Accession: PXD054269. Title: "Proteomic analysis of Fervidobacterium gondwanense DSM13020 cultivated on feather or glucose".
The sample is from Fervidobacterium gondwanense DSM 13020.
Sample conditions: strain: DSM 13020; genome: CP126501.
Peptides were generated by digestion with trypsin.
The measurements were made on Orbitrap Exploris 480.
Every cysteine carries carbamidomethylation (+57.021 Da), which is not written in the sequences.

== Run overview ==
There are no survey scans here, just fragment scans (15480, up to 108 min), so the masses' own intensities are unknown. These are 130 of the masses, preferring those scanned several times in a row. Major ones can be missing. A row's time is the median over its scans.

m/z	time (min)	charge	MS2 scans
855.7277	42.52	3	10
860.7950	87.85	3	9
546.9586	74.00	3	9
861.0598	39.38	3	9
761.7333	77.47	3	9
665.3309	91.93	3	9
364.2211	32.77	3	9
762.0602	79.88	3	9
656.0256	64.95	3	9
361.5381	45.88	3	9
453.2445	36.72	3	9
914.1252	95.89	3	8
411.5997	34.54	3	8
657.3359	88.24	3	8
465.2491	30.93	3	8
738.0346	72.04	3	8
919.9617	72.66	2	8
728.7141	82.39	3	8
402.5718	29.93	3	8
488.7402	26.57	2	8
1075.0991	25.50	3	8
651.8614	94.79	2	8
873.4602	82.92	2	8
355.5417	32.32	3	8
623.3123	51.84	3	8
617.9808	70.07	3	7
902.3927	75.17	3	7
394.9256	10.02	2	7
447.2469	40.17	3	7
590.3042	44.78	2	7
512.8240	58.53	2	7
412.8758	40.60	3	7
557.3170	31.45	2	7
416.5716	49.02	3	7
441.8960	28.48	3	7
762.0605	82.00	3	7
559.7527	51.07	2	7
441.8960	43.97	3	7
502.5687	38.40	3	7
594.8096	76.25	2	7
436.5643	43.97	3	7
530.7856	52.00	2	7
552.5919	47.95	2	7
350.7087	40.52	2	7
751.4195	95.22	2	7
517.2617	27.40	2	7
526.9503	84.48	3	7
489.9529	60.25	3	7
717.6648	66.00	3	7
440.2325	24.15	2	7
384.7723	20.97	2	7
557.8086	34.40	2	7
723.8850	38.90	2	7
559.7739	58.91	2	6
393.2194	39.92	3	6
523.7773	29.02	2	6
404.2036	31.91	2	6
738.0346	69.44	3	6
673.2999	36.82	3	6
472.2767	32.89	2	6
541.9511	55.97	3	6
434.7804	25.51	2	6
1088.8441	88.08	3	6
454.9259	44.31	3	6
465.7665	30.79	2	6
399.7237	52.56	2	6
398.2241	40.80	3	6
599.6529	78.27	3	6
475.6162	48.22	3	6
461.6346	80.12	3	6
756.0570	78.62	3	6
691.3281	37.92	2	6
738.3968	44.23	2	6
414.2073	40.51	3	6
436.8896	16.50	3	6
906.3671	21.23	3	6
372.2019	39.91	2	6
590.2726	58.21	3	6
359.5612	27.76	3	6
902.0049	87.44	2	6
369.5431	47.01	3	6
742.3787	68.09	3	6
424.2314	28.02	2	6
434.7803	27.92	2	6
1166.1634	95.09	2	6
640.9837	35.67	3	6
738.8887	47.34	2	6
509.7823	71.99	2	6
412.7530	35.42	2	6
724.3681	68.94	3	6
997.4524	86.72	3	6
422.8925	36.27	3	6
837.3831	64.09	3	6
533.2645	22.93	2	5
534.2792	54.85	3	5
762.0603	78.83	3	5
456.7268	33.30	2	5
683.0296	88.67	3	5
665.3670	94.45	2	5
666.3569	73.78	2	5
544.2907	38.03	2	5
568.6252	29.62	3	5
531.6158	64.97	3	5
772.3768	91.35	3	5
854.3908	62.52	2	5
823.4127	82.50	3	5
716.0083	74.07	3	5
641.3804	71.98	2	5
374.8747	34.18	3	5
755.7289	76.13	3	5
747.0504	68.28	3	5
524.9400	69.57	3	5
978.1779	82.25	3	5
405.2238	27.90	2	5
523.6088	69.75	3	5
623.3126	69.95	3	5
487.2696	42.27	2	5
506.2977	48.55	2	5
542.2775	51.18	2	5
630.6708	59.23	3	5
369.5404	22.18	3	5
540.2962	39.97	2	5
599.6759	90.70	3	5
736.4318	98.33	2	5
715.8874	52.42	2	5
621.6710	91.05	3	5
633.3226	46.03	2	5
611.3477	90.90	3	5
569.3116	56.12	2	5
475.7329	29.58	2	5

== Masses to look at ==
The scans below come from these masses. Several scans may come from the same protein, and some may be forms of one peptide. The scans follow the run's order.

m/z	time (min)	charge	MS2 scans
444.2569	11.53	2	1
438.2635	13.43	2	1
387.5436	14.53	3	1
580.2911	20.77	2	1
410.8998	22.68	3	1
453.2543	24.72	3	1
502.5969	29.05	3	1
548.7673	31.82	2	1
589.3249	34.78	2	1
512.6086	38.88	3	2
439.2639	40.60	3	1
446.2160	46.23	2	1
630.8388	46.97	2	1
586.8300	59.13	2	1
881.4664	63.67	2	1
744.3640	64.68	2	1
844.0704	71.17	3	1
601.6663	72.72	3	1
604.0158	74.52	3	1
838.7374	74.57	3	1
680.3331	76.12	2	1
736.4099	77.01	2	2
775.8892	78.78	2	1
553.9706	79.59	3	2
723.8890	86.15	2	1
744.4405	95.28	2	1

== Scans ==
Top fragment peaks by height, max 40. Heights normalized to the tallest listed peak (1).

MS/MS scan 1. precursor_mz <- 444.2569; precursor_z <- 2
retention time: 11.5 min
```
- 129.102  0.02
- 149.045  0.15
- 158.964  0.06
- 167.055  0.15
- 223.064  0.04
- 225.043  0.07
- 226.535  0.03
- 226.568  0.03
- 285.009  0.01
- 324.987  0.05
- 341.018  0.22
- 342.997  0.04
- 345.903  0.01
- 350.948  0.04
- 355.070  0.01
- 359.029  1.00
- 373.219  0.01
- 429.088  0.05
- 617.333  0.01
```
Candidates, best first:
1) AAKEQGKR [0.90]
Protein: Methylthioribose-1-phosphate isomerase (mtnA, A0A1M7RUE6)
Peaks accounted for: 617.33 y5 | 373.22 y6++

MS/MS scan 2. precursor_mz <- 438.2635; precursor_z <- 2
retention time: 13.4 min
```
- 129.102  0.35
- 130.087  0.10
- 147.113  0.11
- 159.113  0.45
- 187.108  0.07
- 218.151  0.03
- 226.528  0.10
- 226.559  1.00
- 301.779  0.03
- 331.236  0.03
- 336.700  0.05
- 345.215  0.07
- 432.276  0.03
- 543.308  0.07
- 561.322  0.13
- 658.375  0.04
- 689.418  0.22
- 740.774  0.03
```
Candidates, best first:
1) SVKETLAK [0.99]
Protein: Methylthioribose-1-phosphate isomerase (mtnA, A0A1M7RUE6)
Peaks accounted for: 159.11 a2 | 129.10 y1-H2O | 689.42 y6 | 561.32 y5 | 147.11 y1 | 130.09 y1-NH3 | 543.31 y5-H2O | 345.22 y6++ | 187.11 b2 | 336.70 y6-NH3++ | 658.38 b6 | 331.24 y3 | 218.15 y2 | 432.28 y4

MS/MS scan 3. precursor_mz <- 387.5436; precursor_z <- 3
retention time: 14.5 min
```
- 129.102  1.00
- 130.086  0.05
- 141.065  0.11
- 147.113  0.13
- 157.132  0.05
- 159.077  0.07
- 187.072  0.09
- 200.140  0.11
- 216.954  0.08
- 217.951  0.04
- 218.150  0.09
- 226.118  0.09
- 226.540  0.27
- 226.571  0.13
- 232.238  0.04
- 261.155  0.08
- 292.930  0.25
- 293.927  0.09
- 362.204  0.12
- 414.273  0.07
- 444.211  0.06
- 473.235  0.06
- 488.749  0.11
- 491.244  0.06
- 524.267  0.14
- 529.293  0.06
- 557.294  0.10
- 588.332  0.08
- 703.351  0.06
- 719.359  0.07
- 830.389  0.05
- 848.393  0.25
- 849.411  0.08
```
Candidates, best first:
1) IAKEDIETNK [0.99]
Protein: Methylthioribose-1-phosphate isomerase (mtnA, A0A1M7RUE6)
Peaks accounted for: 129.10 y1-H2O | 848.39 y7 | 524.27 y9++ | 147.11 y1 | 362.20 y3 | 488.75 y8++ | 557.29 b5 | 261.16 y2 | 719.36 y6 | 444.21 internal AKED | 491.24 y4 | 473.24 y4-H2O | 529.29 a5 | 157.13 a2 | 830.39 y7-H2O | 130.09 y1-NH3

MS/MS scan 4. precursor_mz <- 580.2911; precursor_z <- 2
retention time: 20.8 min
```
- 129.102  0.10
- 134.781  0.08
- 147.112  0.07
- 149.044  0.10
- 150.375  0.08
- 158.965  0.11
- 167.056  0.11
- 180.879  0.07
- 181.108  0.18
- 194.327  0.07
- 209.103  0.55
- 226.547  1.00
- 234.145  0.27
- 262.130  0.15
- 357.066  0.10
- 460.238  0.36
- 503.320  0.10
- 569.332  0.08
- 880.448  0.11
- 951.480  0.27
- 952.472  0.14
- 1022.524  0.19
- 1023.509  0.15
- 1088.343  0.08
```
Candidates, best first:
1) HAASVFSPESK [0.99]
Protein: Aldose 1-epimerase (SAMN02745226_01249, A0A1M7SUL8)
Peaks accounted for: 209.10 b2 | 460.24 y4 | 234.15 y2 | 951.48 y9 | 1022.52 y10 | 181.11 a2 | 262.13 b3-H2O | 880.45 y8 | 129.10 y1-H2O | 147.11 y1

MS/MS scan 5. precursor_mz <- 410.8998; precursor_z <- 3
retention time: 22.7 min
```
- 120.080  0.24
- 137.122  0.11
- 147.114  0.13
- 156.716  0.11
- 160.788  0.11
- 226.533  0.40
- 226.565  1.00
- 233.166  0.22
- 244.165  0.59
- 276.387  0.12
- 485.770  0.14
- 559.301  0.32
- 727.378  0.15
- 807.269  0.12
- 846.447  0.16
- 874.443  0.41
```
Candidates, best first: no confident match

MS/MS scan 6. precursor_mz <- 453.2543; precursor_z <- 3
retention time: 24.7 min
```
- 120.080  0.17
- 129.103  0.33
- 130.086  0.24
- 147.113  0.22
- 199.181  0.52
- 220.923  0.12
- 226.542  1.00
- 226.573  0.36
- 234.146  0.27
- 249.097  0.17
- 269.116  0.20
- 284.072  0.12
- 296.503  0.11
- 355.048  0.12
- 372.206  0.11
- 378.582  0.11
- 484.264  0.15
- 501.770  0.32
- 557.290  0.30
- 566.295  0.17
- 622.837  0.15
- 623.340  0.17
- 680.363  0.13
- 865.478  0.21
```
Candidates, best first:
1) LIEHGKFEGLSK [0.99]
Protein: Methylthioribose-1-phosphate isomerase (mtnA, A0A1M7RUE6)
Peaks accounted for: 199.18 a2 | 129.10 y1-H2O | 501.77 y9++ | 557.29 y10-H2O++ | 234.15 y2 | 130.09 y1-NH3 | 147.11 y1 | 865.48 y8 | 566.30 y10++ | 120.08 Imm-F | 623.34 y11++ isotope | 622.84 y11++ | 680.36 y6

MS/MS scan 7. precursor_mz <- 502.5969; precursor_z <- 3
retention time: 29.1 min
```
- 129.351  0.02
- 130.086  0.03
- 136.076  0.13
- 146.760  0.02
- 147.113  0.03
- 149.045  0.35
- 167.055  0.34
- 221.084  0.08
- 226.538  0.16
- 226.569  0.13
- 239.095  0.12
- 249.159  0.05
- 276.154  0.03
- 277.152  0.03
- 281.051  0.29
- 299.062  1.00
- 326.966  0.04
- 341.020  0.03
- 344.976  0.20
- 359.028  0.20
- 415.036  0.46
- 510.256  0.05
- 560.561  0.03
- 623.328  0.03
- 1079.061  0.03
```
Candidates, best first:
1) IYNHQVQIYAEK [0.90]
Protein: Aldose 1-epimerase (SAMN02745226_01249, A0A1M7SUL8)
Peaks accounted for: 136.08 Imm-Y | 510.26 y4 | 249.16 a2 | 623.33 y5 | 276.15 y2 | 130.09 y1-NH3 | 147.11 y1 | 277.15 b2

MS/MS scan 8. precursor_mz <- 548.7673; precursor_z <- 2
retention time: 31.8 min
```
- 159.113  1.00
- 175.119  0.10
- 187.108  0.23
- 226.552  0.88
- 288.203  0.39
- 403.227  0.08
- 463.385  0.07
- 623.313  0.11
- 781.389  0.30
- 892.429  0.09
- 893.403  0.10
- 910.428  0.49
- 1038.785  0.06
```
Candidates, best first:
1) SVEGTGYDLR [0.99]
Protein: Aldose 1-epimerase (SAMN02745226_01249, A0A1M7SUL8)
Peaks accounted for: 159.11 a2 | 910.43 y8 | 288.20 y2 | 781.39 y7 | 187.11 b2 | 623.31 y5 | 175.12 y1 | 893.40 y8-NH3 | 403.23 y3

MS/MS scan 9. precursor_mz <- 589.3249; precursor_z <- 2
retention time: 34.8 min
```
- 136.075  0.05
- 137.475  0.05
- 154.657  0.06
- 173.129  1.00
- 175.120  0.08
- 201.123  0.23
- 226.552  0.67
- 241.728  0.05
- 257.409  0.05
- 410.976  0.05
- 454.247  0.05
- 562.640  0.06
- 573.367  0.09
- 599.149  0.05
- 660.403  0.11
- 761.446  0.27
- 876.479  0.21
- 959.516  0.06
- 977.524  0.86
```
Candidates, best first:
1) TVTDTSSVIVR [0.99]
Protein: Iron-hydrogenase subunit alpha (SAMN02745226_00748, A0A1M7SCP9)
Peaks accounted for: 173.13 a2 | 977.52 y9 | 761.45 y7 | 201.12 b2 | 876.48 y8 | 660.40 y6 | 573.37 y5 | 175.12 y1 | 959.52 y9-H2O

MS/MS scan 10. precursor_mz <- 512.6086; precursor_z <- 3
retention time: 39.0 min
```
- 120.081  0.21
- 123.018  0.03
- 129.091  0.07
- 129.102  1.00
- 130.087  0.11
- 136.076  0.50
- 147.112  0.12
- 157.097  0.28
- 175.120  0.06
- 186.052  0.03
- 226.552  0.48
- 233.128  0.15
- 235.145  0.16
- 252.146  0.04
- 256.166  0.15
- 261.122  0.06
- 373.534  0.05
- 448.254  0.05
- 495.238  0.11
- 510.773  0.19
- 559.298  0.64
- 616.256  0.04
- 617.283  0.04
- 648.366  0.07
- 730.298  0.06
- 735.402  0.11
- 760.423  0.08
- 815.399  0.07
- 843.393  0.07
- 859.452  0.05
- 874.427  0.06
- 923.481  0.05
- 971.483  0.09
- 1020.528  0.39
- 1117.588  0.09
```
Candidates, best first:
1) GVVYPPYEENLKK [0.99]
Protein: Methylthioribose-1-phosphate isomerase (mtnA, A0A1M7RUE6)
Peaks accounted for: 129.10 a2 | 559.30 y9++ | 136.08 Imm-Y | 1020.53 y8 | 157.10 b2 | 510.77 y8++ | 256.17 b3 | 233.13 internal YP-CO | 147.11 y1 | 130.09 y1-NH3 | 1117.59 y9 | 760.42 y6 | 261.12 internal YP | 923.48 y7 | 616.26 internal PPYEE

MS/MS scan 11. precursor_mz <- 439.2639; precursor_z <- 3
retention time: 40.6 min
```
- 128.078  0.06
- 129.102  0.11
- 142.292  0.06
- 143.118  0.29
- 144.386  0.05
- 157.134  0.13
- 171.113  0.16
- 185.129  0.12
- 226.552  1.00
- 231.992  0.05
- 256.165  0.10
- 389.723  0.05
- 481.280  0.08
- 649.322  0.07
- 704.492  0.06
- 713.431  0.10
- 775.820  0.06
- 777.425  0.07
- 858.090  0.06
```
Candidates, best first:
1) AVALAIKEM[Oxidation]VVR [0.90]
Protein: Methylthioribose-1-phosphate isomerase (mtnA, A0A1M7RUE6)
Peaks accounted for: 143.12 a2 | 171.11 b2 | 256.17 internal ALA | 713.43 y6-CH4SO | 481.28 y8++ | 777.43 y6 | 649.32 y5

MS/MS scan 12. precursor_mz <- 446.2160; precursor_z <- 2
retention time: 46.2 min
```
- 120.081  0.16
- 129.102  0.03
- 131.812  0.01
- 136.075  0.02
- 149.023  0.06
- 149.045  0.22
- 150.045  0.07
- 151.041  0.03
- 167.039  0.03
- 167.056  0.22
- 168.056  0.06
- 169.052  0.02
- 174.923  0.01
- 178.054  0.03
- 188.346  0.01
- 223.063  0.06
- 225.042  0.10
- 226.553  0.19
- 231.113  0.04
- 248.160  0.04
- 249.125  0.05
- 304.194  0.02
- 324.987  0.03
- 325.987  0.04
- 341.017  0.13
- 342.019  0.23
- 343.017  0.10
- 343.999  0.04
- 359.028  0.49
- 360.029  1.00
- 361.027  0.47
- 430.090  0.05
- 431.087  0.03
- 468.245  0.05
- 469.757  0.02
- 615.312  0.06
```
Candidates, best first:
1) EFFGYTK [0.90]
Protein: Aldose 1-epimerase (SAMN02745226_01249, A0A1M7SUL8)
Peaks accounted for: 120.08 Imm-F | 615.31 y5 | 468.25 y4 | 249.13 a2 | 248.16 y2 | 129.10 y1-H2O | 136.08 Imm-Y

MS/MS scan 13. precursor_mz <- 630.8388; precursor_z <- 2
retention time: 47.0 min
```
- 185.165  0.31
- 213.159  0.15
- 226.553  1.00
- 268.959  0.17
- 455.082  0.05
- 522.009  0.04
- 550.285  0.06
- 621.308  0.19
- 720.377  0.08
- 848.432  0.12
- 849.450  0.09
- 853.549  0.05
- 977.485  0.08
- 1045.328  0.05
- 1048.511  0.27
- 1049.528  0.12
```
Candidates, best first:
1) LVAEQVANFNR [0.99]
Protein: Monosaccharide ABC transporter substrate-binding protein, CUT2 family (SAMN02745226_00135, A0A1M7RTK9)
Peaks accounted for: 185.17 a2 | 1048.51 y9 | 621.31 y5 | 213.16 b2 | 848.43 y7 | 720.38 y6 | 977.49 y8

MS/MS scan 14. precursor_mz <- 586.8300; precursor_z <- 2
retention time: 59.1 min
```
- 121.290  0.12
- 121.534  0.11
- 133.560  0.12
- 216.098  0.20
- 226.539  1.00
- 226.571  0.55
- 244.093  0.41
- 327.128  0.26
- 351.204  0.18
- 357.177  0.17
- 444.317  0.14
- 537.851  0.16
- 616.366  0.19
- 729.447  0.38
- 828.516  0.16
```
Candidates, best first:
1) NETVIGDAILK [0.99]
Protein: Aldose 1-epimerase (SAMN02745226_01249, A0A1M7SUL8)
Peaks accounted for: 244.09 b2 | 729.45 y7 | 327.13 b3-H2O | 216.10 a2 | 616.37 y6 | 357.18 internal IGDA | 828.52 y8 | 444.32 y4

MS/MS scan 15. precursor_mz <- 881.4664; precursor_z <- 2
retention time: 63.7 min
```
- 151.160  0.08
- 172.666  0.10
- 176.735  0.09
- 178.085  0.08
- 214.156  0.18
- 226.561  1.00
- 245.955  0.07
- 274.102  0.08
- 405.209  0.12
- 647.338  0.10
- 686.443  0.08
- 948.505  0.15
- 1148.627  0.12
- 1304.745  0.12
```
Candidates, best first:
1) QLSEGVSLTTVELSNGK [0.90]
Protein: Iron-hydrogenase subunit alpha (SAMN02745226_00748, A0A1M7SCP9)
Peaks accounted for: 214.16 a2 | 948.51 y9 | 405.21 y4 | 1148.63 y11 | 647.34 y6 | 274.10 internal SEG

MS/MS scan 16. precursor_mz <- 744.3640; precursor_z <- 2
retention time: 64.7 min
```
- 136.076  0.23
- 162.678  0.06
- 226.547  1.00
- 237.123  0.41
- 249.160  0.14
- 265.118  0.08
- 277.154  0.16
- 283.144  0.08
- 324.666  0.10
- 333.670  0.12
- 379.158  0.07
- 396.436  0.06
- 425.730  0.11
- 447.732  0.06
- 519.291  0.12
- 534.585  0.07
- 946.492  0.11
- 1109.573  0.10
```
Candidates, best first:
1) TYNYEQAVLQMK [0.90]
Protein: Methylthioribose-1-phosphate isomerase (mtnA, A0A1M7RUE6)
Peaks accounted for: 237.12 a2 | 136.08 Imm-Y | 519.29 y4 | 946.49 y8 | 1109.57 y9 | 265.12 b2 | 379.16 b3

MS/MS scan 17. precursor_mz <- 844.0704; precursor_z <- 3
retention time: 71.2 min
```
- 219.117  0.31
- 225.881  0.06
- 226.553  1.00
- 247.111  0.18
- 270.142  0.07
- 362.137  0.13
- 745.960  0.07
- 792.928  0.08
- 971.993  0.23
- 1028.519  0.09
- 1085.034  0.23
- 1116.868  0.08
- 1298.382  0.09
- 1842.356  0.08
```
Candidates, best first:
1) M[Oxidation]VDPEPFDRPYGLSSQSGLSFGK [0.60]
Protein: Iron-hydrogenase subunit alpha (SAMN02745226_00748, A0A1M7SCP9), if the peptide is right
Peaks accounted for: 219.12 a2 | 971.99 y18++ | 1085.03 y20++ | 247.11 b2 | 362.14 b3

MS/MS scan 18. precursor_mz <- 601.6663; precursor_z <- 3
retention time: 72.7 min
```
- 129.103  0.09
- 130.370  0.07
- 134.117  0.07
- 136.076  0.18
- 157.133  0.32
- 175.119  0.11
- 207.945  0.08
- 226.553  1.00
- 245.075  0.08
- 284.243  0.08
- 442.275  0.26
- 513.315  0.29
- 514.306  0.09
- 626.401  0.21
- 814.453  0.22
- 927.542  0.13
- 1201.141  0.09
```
Candidates, best first:
1) AIEDGKYVIGMIAPAVR [0.90]
Protein: Iron-hydrogenase subunit alpha (SAMN02745226_00748, A0A1M7SCP9)
Peaks accounted for: 157.13 a2 | 513.32 y5 | 442.28 y4 | 814.45 y8 | 626.40 y6 | 136.08 Imm-Y | 927.54 y9 | 175.12 y1 | 245.08 internal ED

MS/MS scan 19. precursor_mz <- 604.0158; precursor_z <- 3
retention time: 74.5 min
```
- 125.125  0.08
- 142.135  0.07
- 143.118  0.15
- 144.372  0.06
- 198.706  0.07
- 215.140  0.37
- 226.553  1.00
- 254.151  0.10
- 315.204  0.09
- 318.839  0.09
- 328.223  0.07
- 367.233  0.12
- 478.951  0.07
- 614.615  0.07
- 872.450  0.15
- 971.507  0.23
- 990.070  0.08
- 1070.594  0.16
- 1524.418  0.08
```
Candidates, best first:
1) ELGITLLVVDAQDKPAK [0.90]
Protein: Monosaccharide ABC transporter substrate-binding protein, CUT2 family (SAMN02745226_00135, A0A1M7RTK9)
Peaks accounted for: 215.14 a2 | 971.51 y9 | 1070.59 y10 | 872.45 y8 | 315.20 y3 | 328.22 internal ITL

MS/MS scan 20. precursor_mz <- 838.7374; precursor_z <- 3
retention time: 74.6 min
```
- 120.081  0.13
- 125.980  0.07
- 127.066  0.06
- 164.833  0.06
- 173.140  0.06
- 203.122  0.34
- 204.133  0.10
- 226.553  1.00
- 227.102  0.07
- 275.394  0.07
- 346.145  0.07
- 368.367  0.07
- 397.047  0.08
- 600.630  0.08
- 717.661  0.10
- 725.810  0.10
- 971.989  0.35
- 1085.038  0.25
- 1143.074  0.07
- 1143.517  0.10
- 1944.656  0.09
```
Candidates, best first:
1) MVDPEPFDRPYGLSSQSGLSFGK [0.60]
Protein: Iron-hydrogenase subunit alpha (SAMN02745226_00748, A0A1M7SCP9), if the peptide is right
Peaks accounted for: 971.99 y18++ | 203.12 a2 | 1085.04 y20++ | 120.08 Imm-F | 204.13 y2 | 346.15 b3

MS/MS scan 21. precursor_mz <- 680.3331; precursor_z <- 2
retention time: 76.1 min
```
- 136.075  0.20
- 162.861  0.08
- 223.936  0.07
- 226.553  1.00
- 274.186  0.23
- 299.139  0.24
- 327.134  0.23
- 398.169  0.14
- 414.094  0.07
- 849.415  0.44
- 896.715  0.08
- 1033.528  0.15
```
Candidates, best first:
1) YYALPFDTDVR [0.90]
Protein: Carbohydrate ABC transporter substrate-binding protein, CUT1 family (SAMN02745226_01499, A0A1M7T3M6)
Peaks accounted for: 849.42 y7 | 299.14 a2 | 327.13 b2 | 274.19 y2 | 136.08 Imm-Y | 1033.53 y9 | 398.17 b3

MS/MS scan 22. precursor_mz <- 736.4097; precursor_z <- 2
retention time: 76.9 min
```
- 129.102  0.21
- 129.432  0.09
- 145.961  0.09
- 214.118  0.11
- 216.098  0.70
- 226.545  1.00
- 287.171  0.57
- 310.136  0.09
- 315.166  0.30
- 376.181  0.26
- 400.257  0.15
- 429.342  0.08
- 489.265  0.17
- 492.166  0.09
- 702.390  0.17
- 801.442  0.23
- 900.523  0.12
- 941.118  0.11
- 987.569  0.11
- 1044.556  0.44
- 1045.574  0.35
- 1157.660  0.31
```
Candidates, best first:
1) TGGVLGSVVNVINDK [0.99]
Protein: Iron-hydrogenase subunit alpha (SAMN02745226_00748, A0A1M7SCP9)
Peaks accounted for: 216.10 b3 | 287.17 a4 | 1044.56 y10 | 1157.66 y11 | 315.17 b4 | 376.18 y3 | 801.44 y7 | 129.10 y1-H2O | 489.27 y4 | 702.39 y6 | 900.52 y8 | 214.12 internal VN

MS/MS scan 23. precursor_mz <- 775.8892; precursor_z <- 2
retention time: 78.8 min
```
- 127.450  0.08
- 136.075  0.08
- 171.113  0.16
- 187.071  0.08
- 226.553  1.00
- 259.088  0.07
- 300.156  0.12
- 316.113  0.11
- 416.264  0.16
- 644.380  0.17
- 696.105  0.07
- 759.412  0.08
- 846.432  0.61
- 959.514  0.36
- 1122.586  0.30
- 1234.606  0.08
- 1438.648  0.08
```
Candidates, best first:
1) IGEEYISDLDQLR [0.99]
Protein: Glycogen phosphorylase, muscle form (PYGM, P00489, Oryctolagus cuniculus), a common contaminant
Peaks accounted for: 846.43 y7 | 959.51 y8 | 1122.59 y9 | 644.38 y5 | 416.26 y3 | 171.11 b2 | 300.16 b3 | 316.11 internal GEE | 1234.61 y10-NH3 | 759.41 y6 | 187.07 internal GE | 136.08 Imm-Y

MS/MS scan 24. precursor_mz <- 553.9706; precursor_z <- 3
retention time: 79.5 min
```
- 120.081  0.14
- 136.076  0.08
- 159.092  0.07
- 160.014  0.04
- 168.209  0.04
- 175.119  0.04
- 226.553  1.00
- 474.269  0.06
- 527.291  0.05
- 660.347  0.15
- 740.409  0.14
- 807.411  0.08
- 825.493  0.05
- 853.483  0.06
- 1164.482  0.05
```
Candidates, best first:
1) TRPTAVNLFWALDR [0.90]
Protein: Methylthioribose-1-phosphate isomerase (mtnA, A0A1M7RUE6)
Peaks accounted for: 660.35 y5 | 120.08 Imm-F | 740.41 b7 | 807.41 y6 | 159.09 Imm-W | 853.48 b8 | 474.27 y4 | 825.49 a8 | 527.29 b5 | 175.12 y1

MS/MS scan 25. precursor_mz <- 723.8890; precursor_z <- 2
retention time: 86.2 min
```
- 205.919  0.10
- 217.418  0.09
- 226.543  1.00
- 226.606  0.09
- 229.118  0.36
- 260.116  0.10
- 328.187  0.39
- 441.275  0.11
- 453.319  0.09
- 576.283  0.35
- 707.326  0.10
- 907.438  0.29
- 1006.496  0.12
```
Candidates, best first:
1) DIVLVSIMPCTAK [0.99]
Protein: Iron-hydrogenase subunit alpha (SAMN02745226_00748, A0A1M7SCP9)
Peaks accounted for: 328.19 b3 | 229.12 b2 | 576.28 y5 | 907.44 y8 | 1006.50 y9 | 441.28 b4 | 707.33 y6

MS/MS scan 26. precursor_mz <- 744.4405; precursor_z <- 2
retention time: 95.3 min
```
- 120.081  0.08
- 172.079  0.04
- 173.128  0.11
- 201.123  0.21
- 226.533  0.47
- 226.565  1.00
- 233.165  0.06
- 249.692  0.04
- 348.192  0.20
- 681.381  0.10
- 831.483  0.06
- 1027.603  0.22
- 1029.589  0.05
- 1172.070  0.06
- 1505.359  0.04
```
Candidates, best first:
1) TVFIPVELELVTK [0.90]
Protein: Monosaccharide ABC transporter substrate-binding protein, CUT2 family (SAMN02745226_00135, A0A1M7RTK9)
Peaks accounted for: 1027.60 y9 | 201.12 b2 | 348.19 b3 | 173.13 a2 | 681.38 internal PVELEL | 120.08 Imm-F | 831.48 y7

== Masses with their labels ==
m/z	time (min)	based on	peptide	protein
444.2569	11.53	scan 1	AAKEQGKR	mtnA
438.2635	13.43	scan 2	SVKETLAK	mtnA
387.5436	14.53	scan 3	IAKEDIETNK	mtnA
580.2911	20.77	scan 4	HAASVFSPESK	Aldose 1-epimerase (A0A1M7SUL8)
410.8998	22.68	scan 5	unassigned	-
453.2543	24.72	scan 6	LIEHGKFEGLSK	mtnA
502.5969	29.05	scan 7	IYNHQVQIYAEK	Aldose 1-epimerase (A0A1M7SUL8)
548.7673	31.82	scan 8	SVEGTGYDLR	Aldose 1-epimerase (A0A1M7SUL8)
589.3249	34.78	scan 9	TVTDTSSVIVR	Iron-hydrogenase subunit alpha (A0A1M7SCP9)
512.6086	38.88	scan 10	GVVYPPYEENLKK	mtnA
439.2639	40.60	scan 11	AVALAIKEM[Oxidation]VVR	mtnA
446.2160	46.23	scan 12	EFFGYTK	Aldose 1-epimerase (A0A1M7SUL8)
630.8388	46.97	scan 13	LVAEQVANFNR	Monosaccharide ABC transporter substrate-binding protein, CUT2 family (A0A1M7RTK9)
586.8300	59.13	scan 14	NETVIGDAILK	Aldose 1-epimerase (A0A1M7SUL8)
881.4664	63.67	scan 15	QLSEGVSLTTVELSNGK	Iron-hydrogenase subunit alpha (A0A1M7SCP9)
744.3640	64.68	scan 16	TYNYEQAVLQMK	mtnA
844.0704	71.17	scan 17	M[Oxidation]VDPEPFDRPYGLSSQSGLSFGK (uncertain)	Iron-hydrogenase subunit alpha (A0A1M7SCP9), if the peptide is right
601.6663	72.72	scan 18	AIEDGKYVIGMIAPAVR	Iron-hydrogenase subunit alpha (A0A1M7SCP9)
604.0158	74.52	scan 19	ELGITLLVVDAQDKPAK	Monosaccharide ABC transporter substrate-binding protein, CUT2 family (A0A1M7RTK9)
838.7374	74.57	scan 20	MVDPEPFDRPYGLSSQSGLSFGK (uncertain)	Iron-hydrogenase subunit alpha (A0A1M7SCP9), if the peptide is right
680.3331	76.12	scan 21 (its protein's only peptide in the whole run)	YYALPFDTDVR	Carbohydrate ABC transporter substrate-binding protein, CUT1 family (A0A1M7T3M6) (rests on one peptide)
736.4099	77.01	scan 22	TGGVLGSVVNVINDK	Iron-hydrogenase subunit alpha (A0A1M7SCP9)
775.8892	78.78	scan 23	IGEEYISDLDQLR	PYGM of Oryctolagus cuniculus, a contaminant
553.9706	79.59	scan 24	TRPTAVNLFWALDR	mtnA
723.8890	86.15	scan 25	DIVLVSIMPCTAK	Iron-hydrogenase subunit alpha (A0A1M7SCP9)
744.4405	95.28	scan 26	TVFIPVELELVTK	Monosaccharide ABC transporter substrate-binding protein, CUT2 family (A0A1M7RTK9)

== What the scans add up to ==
- Scans 1, 2, 3, 6, 10, 11, 16 and 24: 8 peptides of Methylthioribose-1-phosphate isomerase (mtnA, A0A1M7RUE6). These scans cover residues 37-48, 72-105, 110-121, 130-139, 178-185 and 332-344 of its 348 residues.
- Scans 4, 7, 8, 12 and 14: 5 peptides of Aldose 1-epimerase (SAMN02745226_01249, A0A1M7SUL8). These scans cover residues 10-16, 199-210, 226-246 and 271-281 of its 357 residues.
- Scans 9, 15, 18, 22 and 25: 5 peptides of Iron-hydrogenase subunit alpha (SAMN02745226_00748, A0A1M7SCP9). These scans cover residues 129-139, 214-230, 342-354, 412-426 and 436-452 of its 668 residues. Scans 17 and 20 may belong here too.
- Scans 13, 19 and 26: 3 peptides of Monosaccharide ABC transporter substrate-binding protein, CUT2 family (SAMN02745226_00135, A0A1M7RTK9). These scans cover residues 47-63, 175-185 and 276-288 of its 288 residues.